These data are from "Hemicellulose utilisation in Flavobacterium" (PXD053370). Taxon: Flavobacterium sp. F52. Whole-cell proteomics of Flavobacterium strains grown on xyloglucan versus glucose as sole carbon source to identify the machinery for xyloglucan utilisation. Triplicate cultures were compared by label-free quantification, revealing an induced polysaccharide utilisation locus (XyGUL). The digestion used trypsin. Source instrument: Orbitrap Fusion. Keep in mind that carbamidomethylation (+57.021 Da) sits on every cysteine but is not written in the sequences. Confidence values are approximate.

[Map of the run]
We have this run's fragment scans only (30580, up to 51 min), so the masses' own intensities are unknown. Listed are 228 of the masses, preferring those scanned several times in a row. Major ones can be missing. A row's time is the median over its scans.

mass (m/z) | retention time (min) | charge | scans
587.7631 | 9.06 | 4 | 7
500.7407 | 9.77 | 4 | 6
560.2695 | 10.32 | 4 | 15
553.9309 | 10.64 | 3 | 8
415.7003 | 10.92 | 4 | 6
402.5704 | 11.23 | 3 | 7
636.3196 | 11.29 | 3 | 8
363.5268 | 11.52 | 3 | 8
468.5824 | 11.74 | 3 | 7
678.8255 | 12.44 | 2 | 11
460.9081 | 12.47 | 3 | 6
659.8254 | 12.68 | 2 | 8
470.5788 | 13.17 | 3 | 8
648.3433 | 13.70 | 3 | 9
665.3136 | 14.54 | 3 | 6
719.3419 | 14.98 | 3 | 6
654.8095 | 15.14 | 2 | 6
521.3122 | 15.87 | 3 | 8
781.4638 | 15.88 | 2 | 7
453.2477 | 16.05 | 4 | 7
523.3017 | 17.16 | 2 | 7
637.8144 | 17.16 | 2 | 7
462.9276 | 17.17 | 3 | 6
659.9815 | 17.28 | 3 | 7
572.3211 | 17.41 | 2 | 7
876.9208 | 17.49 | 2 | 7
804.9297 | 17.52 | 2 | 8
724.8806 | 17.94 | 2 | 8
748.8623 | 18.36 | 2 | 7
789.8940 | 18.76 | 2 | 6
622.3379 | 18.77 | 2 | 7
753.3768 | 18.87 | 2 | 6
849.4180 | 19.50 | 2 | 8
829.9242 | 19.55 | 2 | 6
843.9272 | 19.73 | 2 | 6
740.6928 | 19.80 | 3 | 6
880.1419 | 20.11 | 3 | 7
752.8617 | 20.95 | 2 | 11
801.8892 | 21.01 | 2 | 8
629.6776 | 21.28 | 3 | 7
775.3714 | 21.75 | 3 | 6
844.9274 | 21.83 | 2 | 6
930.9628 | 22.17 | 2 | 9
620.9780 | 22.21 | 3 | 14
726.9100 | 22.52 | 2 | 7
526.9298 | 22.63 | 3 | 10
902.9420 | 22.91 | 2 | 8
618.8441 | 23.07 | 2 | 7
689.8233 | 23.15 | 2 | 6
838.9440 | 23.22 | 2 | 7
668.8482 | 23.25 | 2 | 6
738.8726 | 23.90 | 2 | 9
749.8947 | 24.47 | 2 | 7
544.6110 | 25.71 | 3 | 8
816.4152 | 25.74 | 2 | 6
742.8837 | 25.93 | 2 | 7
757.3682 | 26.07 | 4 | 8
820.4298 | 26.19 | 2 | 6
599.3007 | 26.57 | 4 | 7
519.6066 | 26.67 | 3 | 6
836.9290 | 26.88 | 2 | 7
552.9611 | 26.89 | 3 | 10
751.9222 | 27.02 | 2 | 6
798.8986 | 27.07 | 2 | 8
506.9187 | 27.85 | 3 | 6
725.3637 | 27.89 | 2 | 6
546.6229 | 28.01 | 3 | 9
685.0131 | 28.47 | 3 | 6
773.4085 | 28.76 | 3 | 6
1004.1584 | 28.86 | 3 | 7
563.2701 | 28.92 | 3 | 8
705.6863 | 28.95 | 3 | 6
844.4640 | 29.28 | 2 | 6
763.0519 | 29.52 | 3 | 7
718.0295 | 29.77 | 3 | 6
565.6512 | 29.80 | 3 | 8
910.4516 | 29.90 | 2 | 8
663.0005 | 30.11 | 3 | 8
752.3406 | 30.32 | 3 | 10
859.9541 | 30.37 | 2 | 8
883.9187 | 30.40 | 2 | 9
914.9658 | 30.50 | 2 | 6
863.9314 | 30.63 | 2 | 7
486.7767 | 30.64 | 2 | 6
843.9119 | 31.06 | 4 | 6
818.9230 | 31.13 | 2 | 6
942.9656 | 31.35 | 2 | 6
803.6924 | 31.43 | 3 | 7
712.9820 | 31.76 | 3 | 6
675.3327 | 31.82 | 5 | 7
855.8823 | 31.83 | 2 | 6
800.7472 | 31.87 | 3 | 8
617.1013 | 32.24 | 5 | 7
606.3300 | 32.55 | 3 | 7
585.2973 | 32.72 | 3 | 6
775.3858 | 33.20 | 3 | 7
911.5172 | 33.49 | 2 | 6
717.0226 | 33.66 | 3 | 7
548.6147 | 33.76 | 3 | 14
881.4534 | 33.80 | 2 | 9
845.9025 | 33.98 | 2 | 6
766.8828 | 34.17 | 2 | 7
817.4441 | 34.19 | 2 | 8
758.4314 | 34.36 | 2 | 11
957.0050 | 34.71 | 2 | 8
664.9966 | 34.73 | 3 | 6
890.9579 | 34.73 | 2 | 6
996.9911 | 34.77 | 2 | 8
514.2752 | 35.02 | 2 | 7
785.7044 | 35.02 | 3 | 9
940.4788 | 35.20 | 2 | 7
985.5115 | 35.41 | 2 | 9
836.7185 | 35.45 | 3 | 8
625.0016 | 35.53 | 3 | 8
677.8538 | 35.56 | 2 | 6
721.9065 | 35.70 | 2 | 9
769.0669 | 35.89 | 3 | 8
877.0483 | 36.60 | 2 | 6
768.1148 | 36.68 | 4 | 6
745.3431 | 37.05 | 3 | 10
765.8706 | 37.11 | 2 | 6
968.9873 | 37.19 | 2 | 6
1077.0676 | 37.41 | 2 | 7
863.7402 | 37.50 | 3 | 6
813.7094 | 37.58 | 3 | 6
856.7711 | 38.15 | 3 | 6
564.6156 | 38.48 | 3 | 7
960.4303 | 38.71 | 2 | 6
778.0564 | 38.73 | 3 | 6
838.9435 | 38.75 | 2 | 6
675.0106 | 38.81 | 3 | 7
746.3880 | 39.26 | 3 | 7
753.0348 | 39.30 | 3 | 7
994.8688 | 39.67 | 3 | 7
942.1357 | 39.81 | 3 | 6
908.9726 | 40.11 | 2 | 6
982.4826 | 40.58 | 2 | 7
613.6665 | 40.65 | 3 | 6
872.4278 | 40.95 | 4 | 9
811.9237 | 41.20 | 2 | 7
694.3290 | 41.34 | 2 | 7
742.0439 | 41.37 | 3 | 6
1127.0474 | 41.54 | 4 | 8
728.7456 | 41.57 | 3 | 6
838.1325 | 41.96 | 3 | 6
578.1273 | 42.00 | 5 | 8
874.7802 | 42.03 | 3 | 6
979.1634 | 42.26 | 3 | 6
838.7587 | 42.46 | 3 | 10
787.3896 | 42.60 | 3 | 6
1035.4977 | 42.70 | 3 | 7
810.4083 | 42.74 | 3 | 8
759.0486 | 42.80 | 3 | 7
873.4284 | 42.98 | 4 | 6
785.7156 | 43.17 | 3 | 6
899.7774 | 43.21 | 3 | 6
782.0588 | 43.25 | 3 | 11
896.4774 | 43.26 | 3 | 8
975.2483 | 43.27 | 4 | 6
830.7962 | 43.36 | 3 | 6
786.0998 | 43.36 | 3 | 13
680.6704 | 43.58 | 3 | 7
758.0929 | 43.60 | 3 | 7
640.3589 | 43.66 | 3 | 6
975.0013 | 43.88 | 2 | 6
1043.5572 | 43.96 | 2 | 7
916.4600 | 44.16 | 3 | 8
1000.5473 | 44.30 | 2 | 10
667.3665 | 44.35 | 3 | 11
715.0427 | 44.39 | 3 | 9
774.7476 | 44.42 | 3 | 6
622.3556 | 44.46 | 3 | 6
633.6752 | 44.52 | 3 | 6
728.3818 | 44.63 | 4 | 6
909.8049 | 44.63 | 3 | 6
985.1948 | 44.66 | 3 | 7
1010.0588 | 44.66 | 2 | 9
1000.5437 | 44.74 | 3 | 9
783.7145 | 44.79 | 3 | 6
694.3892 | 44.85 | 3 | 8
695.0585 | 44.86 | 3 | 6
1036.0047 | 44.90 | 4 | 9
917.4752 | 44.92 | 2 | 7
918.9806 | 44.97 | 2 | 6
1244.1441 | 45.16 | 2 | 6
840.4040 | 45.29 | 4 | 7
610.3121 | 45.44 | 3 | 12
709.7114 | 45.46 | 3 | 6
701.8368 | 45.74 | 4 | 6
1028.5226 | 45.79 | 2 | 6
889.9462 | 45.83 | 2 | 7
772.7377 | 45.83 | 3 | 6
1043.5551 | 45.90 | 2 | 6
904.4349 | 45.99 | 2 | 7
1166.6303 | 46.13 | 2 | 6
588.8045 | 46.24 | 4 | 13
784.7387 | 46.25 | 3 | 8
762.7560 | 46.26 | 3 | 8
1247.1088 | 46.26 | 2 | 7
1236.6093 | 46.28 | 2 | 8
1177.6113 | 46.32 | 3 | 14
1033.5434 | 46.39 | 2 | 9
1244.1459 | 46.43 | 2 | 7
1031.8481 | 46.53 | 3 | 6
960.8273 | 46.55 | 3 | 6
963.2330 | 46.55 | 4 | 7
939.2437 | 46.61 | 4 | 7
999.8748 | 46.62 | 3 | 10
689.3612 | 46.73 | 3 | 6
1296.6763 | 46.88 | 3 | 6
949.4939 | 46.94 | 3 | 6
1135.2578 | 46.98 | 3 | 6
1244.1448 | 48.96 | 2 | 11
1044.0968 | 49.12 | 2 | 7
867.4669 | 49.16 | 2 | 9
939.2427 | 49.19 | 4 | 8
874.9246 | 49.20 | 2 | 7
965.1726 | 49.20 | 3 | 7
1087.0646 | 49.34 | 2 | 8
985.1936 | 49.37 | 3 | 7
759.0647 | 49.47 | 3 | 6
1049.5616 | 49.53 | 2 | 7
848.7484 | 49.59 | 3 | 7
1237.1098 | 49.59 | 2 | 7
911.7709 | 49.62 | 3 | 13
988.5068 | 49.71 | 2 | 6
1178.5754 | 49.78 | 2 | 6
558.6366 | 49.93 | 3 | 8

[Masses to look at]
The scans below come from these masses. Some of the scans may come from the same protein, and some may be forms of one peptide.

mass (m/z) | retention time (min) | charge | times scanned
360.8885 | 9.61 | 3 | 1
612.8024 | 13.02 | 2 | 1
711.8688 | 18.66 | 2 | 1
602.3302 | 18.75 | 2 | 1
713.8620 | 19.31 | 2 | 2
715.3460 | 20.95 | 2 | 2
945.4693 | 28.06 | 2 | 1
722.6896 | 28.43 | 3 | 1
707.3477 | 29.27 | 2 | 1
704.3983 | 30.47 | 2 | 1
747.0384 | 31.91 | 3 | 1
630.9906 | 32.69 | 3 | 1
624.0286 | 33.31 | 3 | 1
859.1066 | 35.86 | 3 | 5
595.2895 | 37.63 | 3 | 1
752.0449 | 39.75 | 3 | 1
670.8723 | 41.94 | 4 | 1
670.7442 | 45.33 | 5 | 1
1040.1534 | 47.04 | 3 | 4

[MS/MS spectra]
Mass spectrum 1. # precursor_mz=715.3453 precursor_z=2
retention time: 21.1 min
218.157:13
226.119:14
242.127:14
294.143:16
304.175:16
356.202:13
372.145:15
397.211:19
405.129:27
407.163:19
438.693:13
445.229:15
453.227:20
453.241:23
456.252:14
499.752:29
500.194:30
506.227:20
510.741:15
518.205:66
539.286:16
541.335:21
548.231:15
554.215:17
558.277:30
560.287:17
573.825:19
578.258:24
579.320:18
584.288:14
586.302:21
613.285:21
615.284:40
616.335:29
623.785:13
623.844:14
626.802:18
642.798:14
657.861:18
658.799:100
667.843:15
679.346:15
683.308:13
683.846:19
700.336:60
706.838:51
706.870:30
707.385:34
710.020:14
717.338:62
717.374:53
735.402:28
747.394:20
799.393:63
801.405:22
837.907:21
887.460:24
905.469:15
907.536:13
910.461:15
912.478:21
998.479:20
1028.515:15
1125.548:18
Peptide matches:
1. ISDSDIVDYM(+15.99)KK [90%]
Labelled peaks: 658.799 (y11^2+) | 518.205 (b5) | 799.393 (y6) | 615.284 (y10^2+) | 500.194 (b5-18) | 735.402 (y6-64) | 912.478 (y7) | 626.802 (y11-64^2+) | 683.308 (y5-17)
Probably mixed in: KIVEAYNSIGASYANTDKAK, 3+, precursor 715.04. Ions: 747.394 (y7) | 905.469 (b8) | 910.461 (y8) | 1125.548 (y11)

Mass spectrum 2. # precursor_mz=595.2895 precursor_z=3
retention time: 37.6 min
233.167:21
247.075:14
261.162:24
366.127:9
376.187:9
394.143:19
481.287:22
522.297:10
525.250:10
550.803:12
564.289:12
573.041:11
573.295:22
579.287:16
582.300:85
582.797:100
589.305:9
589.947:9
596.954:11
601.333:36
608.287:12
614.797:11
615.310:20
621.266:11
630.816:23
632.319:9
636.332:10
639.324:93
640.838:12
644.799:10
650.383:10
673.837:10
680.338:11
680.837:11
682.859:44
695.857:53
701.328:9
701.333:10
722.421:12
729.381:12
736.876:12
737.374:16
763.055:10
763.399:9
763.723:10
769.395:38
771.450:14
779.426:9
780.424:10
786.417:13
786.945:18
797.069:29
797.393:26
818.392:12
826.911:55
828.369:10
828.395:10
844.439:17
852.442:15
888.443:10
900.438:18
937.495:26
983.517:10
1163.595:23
Peptide matches:
1. MDFINPESAEKFVEK [99%]
From: 37-kD nucleoid-associated bacterial protein (NU08_0157, A0A444W489, Flavobacterium anhuiense)
Labelled peaks: 582.797 (y10^2+ isotope) | 639.324 (y11^2+) | 582.300 (y10^2+) | 826.911 (y14^2+) | 695.857 (y12^2+) | 769.395 (y13^2+) | 937.495 (y8) | 630.816 (y11-17^2+) | 1163.595 (y10) | 573.295 (y10-18^2+) | 394.143 (b3) | 247.075 (b2) | 818.392 (y14-17^2+) | 621.266 (b5) | 522.297 (y4) | 650.383 (y5) | 376.187 (internal DFI) | 779.426 (y6)

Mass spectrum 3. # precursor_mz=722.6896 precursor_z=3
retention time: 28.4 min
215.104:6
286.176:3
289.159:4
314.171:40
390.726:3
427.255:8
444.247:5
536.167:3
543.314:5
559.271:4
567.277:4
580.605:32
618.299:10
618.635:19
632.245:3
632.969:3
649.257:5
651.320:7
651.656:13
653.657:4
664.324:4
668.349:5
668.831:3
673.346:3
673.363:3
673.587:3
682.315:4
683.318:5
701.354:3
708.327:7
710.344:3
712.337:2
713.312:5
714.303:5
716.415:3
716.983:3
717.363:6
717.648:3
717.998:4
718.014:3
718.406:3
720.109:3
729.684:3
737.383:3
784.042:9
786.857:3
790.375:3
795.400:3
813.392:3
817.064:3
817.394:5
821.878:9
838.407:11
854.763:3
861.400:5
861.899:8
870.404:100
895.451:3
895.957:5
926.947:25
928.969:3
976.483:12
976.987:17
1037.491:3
Peptide matches:
1. DVVLPAEDKKEEVM(+15.99)FMNR [75%]
2. DVVLPAEDKKEEVMFM(+15.99)NR [10%]
From: 37-kD nucleoid-associated bacterial protein (NU08_0157, A0A444W489, Flavobacterium anhuiense)
Labelled peaks for the leading candidate: 870.404 (y14^2+) | 314.171 (b3) | 926.947 (y15^2+) | 618.635 (y15^3+ isotope) | 976.987 (y16^2+ isotope) | 651.656 (y16^3+ isotope) | 976.483 (y16^2+) | 838.407 (y14-64^2+) | 618.299 (y15^3+) | 821.878 (y13^2+) | 427.255 (b4) | 861.899 (y14-17^2+) | 651.320 (y16^3+) | 215.104 (b2) | 668.349 (b12-18^2+) | 861.400 (y14-18^2+) | 714.303 (y5) | 289.159 (y2) | 567.277 (y4) | 664.324 (y10^2+) | 701.354 (prec-64^3+) | 668.831 (b12-17^2+) | 286.176 (a3)

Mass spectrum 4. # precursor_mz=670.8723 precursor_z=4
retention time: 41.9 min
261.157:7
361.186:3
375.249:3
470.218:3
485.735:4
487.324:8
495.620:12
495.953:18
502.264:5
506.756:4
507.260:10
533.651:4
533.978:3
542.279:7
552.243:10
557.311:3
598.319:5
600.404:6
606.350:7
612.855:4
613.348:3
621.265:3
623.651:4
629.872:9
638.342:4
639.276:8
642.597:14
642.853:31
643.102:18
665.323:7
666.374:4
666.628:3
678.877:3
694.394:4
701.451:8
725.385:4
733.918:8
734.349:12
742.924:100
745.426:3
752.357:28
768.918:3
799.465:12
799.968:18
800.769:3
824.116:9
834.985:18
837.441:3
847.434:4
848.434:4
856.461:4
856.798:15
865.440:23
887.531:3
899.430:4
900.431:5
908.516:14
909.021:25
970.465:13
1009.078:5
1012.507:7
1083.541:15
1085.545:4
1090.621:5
Peptide matches:
1. IPAGYYSLFAIPEKDKWTIIINK [99%]
Labelled peaks: 742.924 (y12^2+) | 642.853 (y22^4+ isotope) | 752.357 (b7) | 909.021 (y15^2+ isotope) | 865.440 (b8) | 799.968 (y13^2+ isotope) | 834.985 (y14^2+) | 643.102 (y22^4+ 2nd isotope) | 495.953 (y12^3+ isotope) | 1083.541 (b10) | 908.516 (y15^2+) | 642.597 (y22^4+) | 799.465 (y13^2+) | 495.620 (y12^3+) | 734.349 (b7-18) | 552.243 (internal PAGYY) | 824.116 (y21^3+) | 629.872 (y10^2+) | 487.324 (y4) | 701.451 (y6) | 639.276 (internal PAGYYS) | 733.918 (y12-18^2+) | 1012.507 (b9) | 665.323 (b6) | 261.157 (y2) | 600.404 (y5) | 598.319 (internal PEKDK) | 502.264 (b5) | 694.394 (y11^2+) | 856.461 (y22^3+) | 848.434 (b8-18 isotope) | 847.434 (b8-18) | 666.374 (prec-18^4+) | 470.218 (internal PEKD) | 666.628 (prec-18^4+ isotope) | 837.441 (a8) | 557.311 (y9-17^2+) | 887.531 (y7)

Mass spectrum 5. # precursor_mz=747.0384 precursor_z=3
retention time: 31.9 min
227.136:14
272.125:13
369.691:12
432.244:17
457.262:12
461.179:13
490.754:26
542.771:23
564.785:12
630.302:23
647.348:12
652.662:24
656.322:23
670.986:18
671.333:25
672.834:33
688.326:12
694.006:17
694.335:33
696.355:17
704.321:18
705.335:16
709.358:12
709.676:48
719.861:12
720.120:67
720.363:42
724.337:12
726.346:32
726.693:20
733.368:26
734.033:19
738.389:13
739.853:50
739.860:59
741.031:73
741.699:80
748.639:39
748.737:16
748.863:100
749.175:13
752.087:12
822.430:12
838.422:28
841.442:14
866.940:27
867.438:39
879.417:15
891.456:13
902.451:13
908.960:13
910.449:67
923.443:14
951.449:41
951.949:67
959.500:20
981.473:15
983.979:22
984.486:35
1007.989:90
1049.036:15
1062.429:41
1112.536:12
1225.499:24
Peptide matches:
1. LN(+0.98)GHLKADDFFGTDKFPTSK [55%]
From: Lipid-binding protein (NU08_0196, A0A444W4E3, Flavobacterium anhuiense), if the peptide is right
Labelled peaks: 741.031 (prec-18^3+) | 490.754 (y9^2+) | 630.302 (b11^2+) | 432.244 (y4) | 908.960 (y16^2+) | 1112.536 (b10) | 647.348 (b6-17) | 822.430 (y7)

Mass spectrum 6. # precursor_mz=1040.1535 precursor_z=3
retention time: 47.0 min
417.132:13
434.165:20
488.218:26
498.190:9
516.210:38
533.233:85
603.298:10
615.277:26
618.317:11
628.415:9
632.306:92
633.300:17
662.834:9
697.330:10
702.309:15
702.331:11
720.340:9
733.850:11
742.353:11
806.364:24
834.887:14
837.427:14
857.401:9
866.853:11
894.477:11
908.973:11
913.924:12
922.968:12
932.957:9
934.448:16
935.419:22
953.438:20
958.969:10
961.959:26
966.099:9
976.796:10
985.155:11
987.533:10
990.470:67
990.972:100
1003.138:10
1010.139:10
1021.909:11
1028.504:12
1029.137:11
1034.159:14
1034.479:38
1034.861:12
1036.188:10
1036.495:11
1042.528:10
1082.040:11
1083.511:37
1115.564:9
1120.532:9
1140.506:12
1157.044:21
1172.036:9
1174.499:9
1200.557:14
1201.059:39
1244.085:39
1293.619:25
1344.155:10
Peptide matches: none found

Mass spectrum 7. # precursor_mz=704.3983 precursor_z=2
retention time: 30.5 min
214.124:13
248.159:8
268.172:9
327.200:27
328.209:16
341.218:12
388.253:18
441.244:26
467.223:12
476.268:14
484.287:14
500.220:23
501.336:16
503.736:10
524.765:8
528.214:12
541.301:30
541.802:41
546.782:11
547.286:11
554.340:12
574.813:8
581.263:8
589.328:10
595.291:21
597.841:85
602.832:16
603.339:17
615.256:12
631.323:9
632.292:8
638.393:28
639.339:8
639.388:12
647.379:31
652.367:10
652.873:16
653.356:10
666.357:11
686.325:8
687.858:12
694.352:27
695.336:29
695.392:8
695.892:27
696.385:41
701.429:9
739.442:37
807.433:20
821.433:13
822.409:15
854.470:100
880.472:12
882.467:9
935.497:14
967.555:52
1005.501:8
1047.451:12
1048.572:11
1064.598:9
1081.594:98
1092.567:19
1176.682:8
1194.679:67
Peptide matches:
1. NVINLDTHIQIK [99%]
From: 37-kD nucleoid-associated bacterial protein (NU08_0157, A0A444W489, Flavobacterium anhuiense)
Labelled peaks: 854.470 (y7) | 1081.594 (y9) | 597.841 (y10^2+) | 1194.679 (y10) | 967.555 (y8) | 739.442 (y6) | 647.379 (y11^2+) | 541.301 (y9^2+) | 638.393 (y5) | 695.892 (prec-17^2+) | 327.200 (b3) | 441.244 (b4) | 388.253 (y3) | 501.336 (y4) | 484.287 (y8^2+) | 341.218 (internal INL) | 467.223 (internal LDTH) | 589.328 (y10-17^2+) | 695.392 (prec-18^2+) | 574.813 (b10^2+) | 1176.682 (y10-18)
Probably mixed in: FAGDHSFGIDLTK, 2+, precursor 704.35. Ions: 248.159 (y2) | 476.268 (y4) | 528.214 (b5) | 880.472 (y8) | 1047.451 (b10)

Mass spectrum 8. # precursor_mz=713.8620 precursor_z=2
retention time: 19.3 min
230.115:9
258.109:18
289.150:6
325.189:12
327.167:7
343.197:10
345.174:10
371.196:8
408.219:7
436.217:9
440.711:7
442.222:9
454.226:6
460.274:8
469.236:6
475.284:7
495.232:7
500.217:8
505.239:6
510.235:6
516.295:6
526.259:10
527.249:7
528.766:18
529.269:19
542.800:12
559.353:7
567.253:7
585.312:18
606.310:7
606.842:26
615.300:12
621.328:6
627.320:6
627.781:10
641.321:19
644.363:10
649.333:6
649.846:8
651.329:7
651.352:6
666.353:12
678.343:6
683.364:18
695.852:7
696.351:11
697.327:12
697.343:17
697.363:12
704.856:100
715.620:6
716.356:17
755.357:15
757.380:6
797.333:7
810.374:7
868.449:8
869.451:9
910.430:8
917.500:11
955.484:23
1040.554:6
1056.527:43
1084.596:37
Peptide matches:
1. EGAITSLNHDEIK [99%]
Labelled peaks: 704.856 (prec-18^2+) | 1056.527 (y9) | 955.484 (y8) | 529.269 (y9^2+ isotope) | 641.321 (y5) | 585.312 (y10^2+) | 528.766 (y9^2+) | 258.109 (b3) | 755.357 (y6) | 343.197 (a4) | 230.115 (a3) | 371.196 (b4) | 868.449 (y7) | 454.226 (b5-18) | 469.236 (y8-18^2+) | 649.333 (y12^2+)

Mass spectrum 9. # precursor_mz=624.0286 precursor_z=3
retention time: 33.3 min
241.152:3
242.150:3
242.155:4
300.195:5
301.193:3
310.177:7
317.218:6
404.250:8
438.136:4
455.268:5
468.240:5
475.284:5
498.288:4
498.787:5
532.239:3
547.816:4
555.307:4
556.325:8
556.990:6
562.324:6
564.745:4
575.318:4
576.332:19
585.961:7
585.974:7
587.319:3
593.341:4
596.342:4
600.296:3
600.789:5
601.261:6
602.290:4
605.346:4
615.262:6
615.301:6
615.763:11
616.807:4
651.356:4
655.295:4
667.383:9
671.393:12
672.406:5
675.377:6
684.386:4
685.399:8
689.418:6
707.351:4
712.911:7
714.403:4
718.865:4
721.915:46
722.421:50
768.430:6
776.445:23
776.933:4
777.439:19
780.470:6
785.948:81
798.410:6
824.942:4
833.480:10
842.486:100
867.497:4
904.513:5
Peptide matches:
1. SVLQTRPLAQSLTASLGK [99%]
Labelled peaks: 842.486 (y16^2+) | 785.948 (y15^2+) | 722.421 (y14^2+ isotope) | 721.915 (y14^2+) | 776.445 (y8) | 777.439 (b15^2+) | 576.332 (y6) | 671.393 (y13^2+) | 833.480 (y16-18^2+) | 667.383 (b6-18) | 685.399 (b6) | 404.250 (y4) | 712.911 (y14-18^2+) | 768.430 (b15-18^2+) | 689.418 (y7) | 317.218 (y3) | 904.513 (y9) | 475.284 (y5) | 300.195 (b3) | 776.933 (y15-18^2+) | 547.816 (b10^2+) | 593.341 (y12^2+) | 242.150 (internal LQ)

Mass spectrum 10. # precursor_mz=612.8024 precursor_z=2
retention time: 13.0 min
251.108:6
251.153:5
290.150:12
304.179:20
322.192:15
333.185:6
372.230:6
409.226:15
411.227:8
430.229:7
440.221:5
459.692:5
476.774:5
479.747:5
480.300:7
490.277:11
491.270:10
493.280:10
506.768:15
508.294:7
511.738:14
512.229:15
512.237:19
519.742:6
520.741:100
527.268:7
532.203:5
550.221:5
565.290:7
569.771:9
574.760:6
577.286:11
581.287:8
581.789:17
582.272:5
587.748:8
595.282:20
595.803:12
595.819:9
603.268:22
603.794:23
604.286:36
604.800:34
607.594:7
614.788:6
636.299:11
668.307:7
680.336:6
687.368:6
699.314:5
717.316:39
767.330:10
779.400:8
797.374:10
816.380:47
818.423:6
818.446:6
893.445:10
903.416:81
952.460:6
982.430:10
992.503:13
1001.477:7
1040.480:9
Peptide matches:
1. ALHSVNPTDDR [99%]
Labelled peaks: 520.741 (y9^2+) | 903.416 (y8) | 816.380 (y7) | 717.316 (y6) | 604.286 (prec-17^2+) | 603.794 (prec-18^2+) | 603.268 (y5) | 304.179 (b3-18) | 512.229 (y9-17^2+) | 322.192 (b3) | 409.226 (b4) | 511.738 (y9-18^2+) | 290.150 (y2) | 490.277 (b5-18) | 577.286 (y10^2+) | 1040.480 (y9) | 508.294 (b5) | 251.153 (internal LH) | 699.314 (y6-18)

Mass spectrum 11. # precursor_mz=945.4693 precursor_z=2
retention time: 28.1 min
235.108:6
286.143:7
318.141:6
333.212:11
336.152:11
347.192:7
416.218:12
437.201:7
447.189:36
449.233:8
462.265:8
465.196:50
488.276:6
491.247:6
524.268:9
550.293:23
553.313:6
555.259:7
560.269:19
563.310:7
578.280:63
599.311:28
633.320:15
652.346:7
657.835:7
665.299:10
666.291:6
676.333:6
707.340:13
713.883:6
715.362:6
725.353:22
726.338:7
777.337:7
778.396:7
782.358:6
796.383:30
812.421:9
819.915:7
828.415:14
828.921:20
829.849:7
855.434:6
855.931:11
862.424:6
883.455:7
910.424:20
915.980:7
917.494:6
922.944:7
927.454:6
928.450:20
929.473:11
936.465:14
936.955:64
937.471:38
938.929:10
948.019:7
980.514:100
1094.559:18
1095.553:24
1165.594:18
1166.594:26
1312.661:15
Peptide matches:
1. YATEIFANPANVHEVSK [99%]
Labelled peaks: 980.514 (y9) | 936.955 (prec-17^2+) | 578.280 (b5) | 465.196 (b4) | 447.189 (b4-18) | 796.383 (b7) | 599.311 (y5) | 1166.594 (y11 isotope) | 1095.553 (y10 isotope) | 725.353 (b6) | 910.424 (b8) | 828.921 (y15^2+ isotope) | 560.269 (b5-18) | 1165.594 (y11) | 1094.559 (y10) | 1312.661 (y12) | 828.415 (y15^2+) | 936.465 (prec-18^2+) | 707.340 (b6-18) | 333.212 (y3) | 336.152 (b3) | 855.931 (y16-17^2+ isotope) | 812.421 (y7) | 883.455 (y8) | 437.201 (a4) | 235.108 (b2) | 318.141 (b3-18) | 491.247 (internal TEIF) | 855.434 (y16-17^2+)

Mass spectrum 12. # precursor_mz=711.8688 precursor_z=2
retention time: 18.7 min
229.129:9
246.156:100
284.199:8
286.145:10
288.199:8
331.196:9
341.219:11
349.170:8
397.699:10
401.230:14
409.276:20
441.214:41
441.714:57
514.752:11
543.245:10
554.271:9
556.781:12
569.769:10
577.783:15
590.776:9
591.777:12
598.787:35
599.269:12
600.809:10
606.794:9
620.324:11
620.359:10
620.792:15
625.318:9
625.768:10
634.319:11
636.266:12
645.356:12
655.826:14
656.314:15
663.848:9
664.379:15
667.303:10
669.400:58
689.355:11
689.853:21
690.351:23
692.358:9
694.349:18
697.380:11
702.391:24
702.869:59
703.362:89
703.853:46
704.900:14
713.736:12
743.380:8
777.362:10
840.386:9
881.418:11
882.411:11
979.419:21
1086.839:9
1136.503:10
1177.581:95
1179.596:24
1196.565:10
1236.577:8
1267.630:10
Peptide matches:
1. ILTVDSNRYDAR [90%]
From: 37-kD nucleoid-associated bacterial protein (NU08_0157, A0A444W489, Flavobacterium anhuiense)
Labelled peaks: 246.156 (y2) | 1177.581 (b10) | 703.362 (prec-17^2+) | 702.869 (prec-18^2+) | 441.214 (y7^2+) | 598.787 (y10^2+) | 979.419 (y8-17) | 409.276 (b4-18) | 881.418 (y7) | 777.362 (y6-17) | 1196.565 (y10) | 397.699 (y6^2+) | 229.129 (y2-17)

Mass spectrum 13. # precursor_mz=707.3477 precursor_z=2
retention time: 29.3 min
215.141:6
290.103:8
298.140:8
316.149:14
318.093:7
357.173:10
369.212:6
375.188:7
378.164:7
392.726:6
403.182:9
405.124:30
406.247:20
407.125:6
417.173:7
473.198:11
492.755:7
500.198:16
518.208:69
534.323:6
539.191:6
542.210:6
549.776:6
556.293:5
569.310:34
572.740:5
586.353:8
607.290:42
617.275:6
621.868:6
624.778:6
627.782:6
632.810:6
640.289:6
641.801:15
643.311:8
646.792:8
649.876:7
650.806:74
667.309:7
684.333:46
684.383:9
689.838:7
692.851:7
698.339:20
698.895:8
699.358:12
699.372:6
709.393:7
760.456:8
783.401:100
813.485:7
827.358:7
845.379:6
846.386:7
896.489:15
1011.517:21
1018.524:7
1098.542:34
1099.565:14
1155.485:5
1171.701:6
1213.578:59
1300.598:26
Relative to scan 1, this peptide measures about 16.00 Da lighter. The peaks in common include scan 1's b5. Shifted by that mass, divided by the ion's charge: that scan's y6 to 783.401, y7 to 896.489, y10^2+ to 607.290, y11^2+ to 650.806.
Peptide matches:
1. ISDSDIVDYMKK [99%]
Labelled peaks: 783.401 (y6) | 650.806 (y11^2+) | 518.208 (b5) | 1213.578 (y10) | 684.333 (y5) | 607.290 (y10^2+) | 1098.542 (y9) | 569.310 (y4) | 405.124 (internal SDSD) | 1300.598 (y11) | 1011.517 (y8) | 698.339 (prec-18^2+) | 406.247 (y3) | 500.198 (b5-18) | 641.801 (y11-18^2+) | 896.489 (y7) | 316.149 (b3) | 403.182 (b4) | 298.140 (b3-18) | 318.093 (internal DSD) | 667.309 (y5-17) | 375.188 (a4) | 378.164 (internal VDY) | 845.379 (b8) | 549.776 (y9^2+)

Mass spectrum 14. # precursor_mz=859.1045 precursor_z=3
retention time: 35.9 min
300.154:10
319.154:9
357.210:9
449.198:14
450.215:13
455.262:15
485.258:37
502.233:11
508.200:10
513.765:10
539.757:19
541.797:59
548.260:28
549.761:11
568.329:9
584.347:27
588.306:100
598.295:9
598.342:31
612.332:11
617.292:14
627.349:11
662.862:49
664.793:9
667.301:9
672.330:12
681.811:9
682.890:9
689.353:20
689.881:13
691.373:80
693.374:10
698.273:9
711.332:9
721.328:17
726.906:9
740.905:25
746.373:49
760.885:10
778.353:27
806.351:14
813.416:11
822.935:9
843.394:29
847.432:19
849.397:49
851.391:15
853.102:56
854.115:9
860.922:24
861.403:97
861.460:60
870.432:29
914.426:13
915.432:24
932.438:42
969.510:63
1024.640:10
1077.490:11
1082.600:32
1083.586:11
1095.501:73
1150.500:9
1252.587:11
Peptide matches: unassigned
Seems to contain ions of: RNTLVNGGGVILEGVYADGTPNTTR, 3+, precursor 858.77. Ions: 588.306 (y5) | 689.353 (y6) | 861.403 (y8) | 932.438 (y9) | 1095.501 (y10)

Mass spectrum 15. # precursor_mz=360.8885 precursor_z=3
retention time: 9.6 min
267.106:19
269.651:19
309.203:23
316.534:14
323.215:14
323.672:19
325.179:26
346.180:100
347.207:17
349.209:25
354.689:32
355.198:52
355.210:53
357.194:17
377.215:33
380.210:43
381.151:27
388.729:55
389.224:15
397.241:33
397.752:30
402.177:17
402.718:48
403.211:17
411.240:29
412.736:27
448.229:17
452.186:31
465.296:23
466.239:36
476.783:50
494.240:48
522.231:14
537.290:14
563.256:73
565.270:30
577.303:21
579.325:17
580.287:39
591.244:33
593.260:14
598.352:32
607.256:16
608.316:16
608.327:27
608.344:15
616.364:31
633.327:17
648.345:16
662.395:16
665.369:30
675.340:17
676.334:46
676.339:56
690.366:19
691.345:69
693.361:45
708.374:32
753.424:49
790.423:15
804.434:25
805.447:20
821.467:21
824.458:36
Peptide matches:
1. KKAHENLLK [99%]
Labelled peaks: 346.180 (b6-17^2+) | 691.345 (b6-17) | 355.210 (prec-17^3+) | 476.783 (y8^2+) | 753.424 (y6) | 402.718 (b7-17^2+) | 466.239 (internal KAHE) | 824.458 (y7) | 377.215 (y6^2+) | 354.689 (b6^2+) | 598.352 (y5-18) | 708.374 (b6) | 452.186 (internal AHEN) | 616.364 (y5) | 411.240 (b7^2+) | 412.736 (y7^2+) | 381.151 (internal HEN) | 804.434 (b7-17) | 465.296 (b4) | 577.303 (b5-17) | 821.467 (b7) | 690.366 (b6-18)

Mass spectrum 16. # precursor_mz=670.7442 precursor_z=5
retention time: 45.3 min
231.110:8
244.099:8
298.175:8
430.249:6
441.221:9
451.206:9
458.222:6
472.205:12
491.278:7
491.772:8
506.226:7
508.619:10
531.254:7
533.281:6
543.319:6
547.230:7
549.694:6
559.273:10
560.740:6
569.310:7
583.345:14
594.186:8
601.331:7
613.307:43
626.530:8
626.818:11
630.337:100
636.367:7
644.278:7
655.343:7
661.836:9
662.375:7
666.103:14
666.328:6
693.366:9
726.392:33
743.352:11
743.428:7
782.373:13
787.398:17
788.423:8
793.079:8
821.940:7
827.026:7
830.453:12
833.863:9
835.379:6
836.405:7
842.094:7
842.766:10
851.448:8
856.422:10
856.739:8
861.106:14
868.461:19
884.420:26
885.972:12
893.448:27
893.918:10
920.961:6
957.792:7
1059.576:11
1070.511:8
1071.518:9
Peptide matches:
1. LTTIDQPGFEMGHTAVSILIDEIADIKEHR [90%]
Labelled peaks: 613.307 (y10^2+) | 726.392 (y12^2+) | 893.448 (y24^3+) | 884.420 (b17-18^2+) | 868.461 (y7) | 861.106 (y23^3+) | 441.221 (y3) | 793.079 (y21^3+) | 851.448 (y7-17) | 298.175 (b3-18) | 842.094 (y22^3+) | 491.278 (y8^2+) | 569.310 (y4) | 458.222 (internal TIDQ)

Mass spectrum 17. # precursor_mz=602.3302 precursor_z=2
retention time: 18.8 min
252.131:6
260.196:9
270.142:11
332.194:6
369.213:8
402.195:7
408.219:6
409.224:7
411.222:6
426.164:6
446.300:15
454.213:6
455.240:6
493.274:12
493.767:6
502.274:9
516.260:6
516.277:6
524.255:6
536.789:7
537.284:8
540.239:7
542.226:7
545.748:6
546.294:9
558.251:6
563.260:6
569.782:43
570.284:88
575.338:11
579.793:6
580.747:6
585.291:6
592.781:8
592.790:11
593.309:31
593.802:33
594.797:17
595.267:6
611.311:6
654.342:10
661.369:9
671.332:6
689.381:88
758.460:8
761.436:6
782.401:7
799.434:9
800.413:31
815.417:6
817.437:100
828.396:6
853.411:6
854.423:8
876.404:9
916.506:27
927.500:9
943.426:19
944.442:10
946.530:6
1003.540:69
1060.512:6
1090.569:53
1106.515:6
Peptide matches:
1. ISSVQNESVLK [99%]
Labelled peaks: 817.437 (y7) | 689.381 (y6) | 1003.540 (y9) | 1090.569 (y10) | 800.413 (y7-17) | 916.506 (y8) | 446.300 (y4) | 270.142 (b3-18) | 575.338 (y5) | 260.196 (y2) | 799.434 (y7-18) | 502.274 (y9^2+) | 369.213 (b4-18) | 409.224 (y7^2+) | 536.789 (y10-18^2+) | 402.195 (internal SSVQ) | 611.311 (b6-18)

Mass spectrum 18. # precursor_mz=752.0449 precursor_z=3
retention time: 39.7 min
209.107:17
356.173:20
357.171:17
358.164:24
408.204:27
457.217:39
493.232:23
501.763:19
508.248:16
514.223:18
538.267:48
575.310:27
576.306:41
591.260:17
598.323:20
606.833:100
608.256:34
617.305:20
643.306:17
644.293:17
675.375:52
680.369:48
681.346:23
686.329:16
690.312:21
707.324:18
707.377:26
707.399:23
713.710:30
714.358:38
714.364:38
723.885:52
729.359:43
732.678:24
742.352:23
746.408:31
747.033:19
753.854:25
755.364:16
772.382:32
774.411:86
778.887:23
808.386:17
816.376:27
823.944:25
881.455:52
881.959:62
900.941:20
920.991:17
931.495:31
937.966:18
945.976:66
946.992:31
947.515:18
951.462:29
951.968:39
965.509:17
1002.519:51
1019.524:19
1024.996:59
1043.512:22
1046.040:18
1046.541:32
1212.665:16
Peptide matches:
1. YSIEDVTSFPIANAAVSDARK [99%]
From: 37-kD nucleoid-associated bacterial protein (NU08_0157, A0A444W489, Flavobacterium anhuiense)
Labelled peaks: 606.833 (y12^2+) | 774.411 (y15^2+) | 945.976 (y18^2+) | 881.959 (y17^2+ isotope) | 675.375 (y6) | 881.455 (y17^2+) | 723.885 (y14^2+) | 1002.519 (y10) | 680.369 (y13^2+) | 576.306 (y5) | 608.256 (b5) | 1046.541 (y20^2+ isotope) | 746.408 (y7) | 931.495 (y9) | 823.944 (y16^2+) | 493.232 (b4) | 598.323 (y12-17^2+) | 501.763 (y10^2+) | 1046.040 (y20^2+) | 707.324 (b6) | 808.386 (b7) | 1212.665 (y12)
Probably mixed in: AHFTWATQVGDKVFMPYMK, 3+, precursor 753.03. Ions: 356.173 (b3) | 457.217 (b4) | 538.267 (y4) | 816.376 (y6)

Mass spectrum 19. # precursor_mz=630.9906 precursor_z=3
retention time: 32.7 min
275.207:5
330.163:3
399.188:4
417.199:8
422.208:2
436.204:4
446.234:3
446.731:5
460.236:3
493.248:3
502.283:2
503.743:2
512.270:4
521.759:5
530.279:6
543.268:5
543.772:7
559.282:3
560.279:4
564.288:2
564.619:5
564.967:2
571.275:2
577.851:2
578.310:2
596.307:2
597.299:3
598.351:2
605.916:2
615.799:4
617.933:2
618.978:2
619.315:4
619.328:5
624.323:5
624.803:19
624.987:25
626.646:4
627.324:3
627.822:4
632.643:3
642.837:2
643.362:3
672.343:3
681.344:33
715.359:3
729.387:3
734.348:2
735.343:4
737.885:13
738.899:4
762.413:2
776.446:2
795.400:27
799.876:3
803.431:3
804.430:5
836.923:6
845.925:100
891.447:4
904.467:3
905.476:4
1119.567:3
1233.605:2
Peptide matches:
1. SLTDILEIDERESDKK [99%]
From: NYN domain protein (BB050_00228, A0AAC9CYJ6, Flavobacterium anhuiense)
Labelled peaks: 845.925 (y14^2+) | 681.344 (y11^2+) | 795.400 (y13^2+) | 624.987 (prec-18^3+) | 624.803 (y10^2+) | 737.885 (y12^2+) | 417.199 (b4) | 530.279 (b5) | 836.923 (y14-18^2+) | 275.207 (y2) | 512.270 (b5-18) | 399.188 (b4-18) | 560.279 (y9^2+) | 615.799 (y10-18^2+) | 891.447 (y7) | 643.362 (b6) | 672.343 (y11-18^2+) | 799.876 (b14-18^2+) | 1119.567 (y9) | 330.163 (internal LTD) | 460.236 (y4-17) | 446.234 (y7^2+) | 762.413 (y6) | 564.288 (y14^3+) | 502.283 (a5) | 503.743 (y8^2+)

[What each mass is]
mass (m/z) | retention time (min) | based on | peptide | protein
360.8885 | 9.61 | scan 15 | KKAHENLLK | -
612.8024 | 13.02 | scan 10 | ALHSVNPTDDR | -
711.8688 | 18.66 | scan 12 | ILTVDSNRYDAR | 37-kD nucleoid-associated bacterial protein (A0A444W489)
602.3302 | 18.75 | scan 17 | ISSVQNESVLK | -
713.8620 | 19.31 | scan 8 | EGAITSLNHDEIK | -
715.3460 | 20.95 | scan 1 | ISDSDIVDYM(+15.99)KK | -
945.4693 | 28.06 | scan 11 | YATEIFANPANVHEVSK | -
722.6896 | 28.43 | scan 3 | DVVLPAEDKKEEVM(+15.99)FMNR (site uncertain) | 37-kD nucleoid-associated bacterial protein (A0A444W489)
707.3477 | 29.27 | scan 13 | ISDSDIVDYMKK | -
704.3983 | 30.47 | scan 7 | NVINLDTHIQIK | 37-kD nucleoid-associated bacterial protein (A0A444W489)
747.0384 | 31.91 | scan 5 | LN(+0.98)GHLKADDFFGTDKFPTSK (uncertain) | Lipid-binding protein (A0A444W4E3), if the peptide is right
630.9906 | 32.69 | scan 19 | SLTDILEIDERESDKK | NYN domain protein (A0AAC9CYJ6)
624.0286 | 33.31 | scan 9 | SVLQTRPLAQSLTASLGK | -
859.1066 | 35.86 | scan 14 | not assigned | -
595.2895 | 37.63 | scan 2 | MDFINPESAEKFVEK | 37-kD nucleoid-associated bacterial protein (A0A444W489)
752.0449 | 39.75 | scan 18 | YSIEDVTSFPIANAAVSDARK | 37-kD nucleoid-associated bacterial protein (A0A444W489)
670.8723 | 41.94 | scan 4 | IPAGYYSLFAIPEKDKWTIIINK | -
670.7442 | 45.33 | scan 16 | LTTIDQPGFEMGHTAVSILIDEIADIKEHR | -
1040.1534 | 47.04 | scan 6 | not assigned | -

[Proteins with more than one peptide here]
- Scans 2, 3, 7, 12 and 18: 5 peptides of 37-kD nucleoid-associated bacterial protein (NU08_0157, A0A444W489, Flavobacterium anhuiense). These scans cover residues 180-191, 223-240, 281-301 and 305-331 of its 352 residues.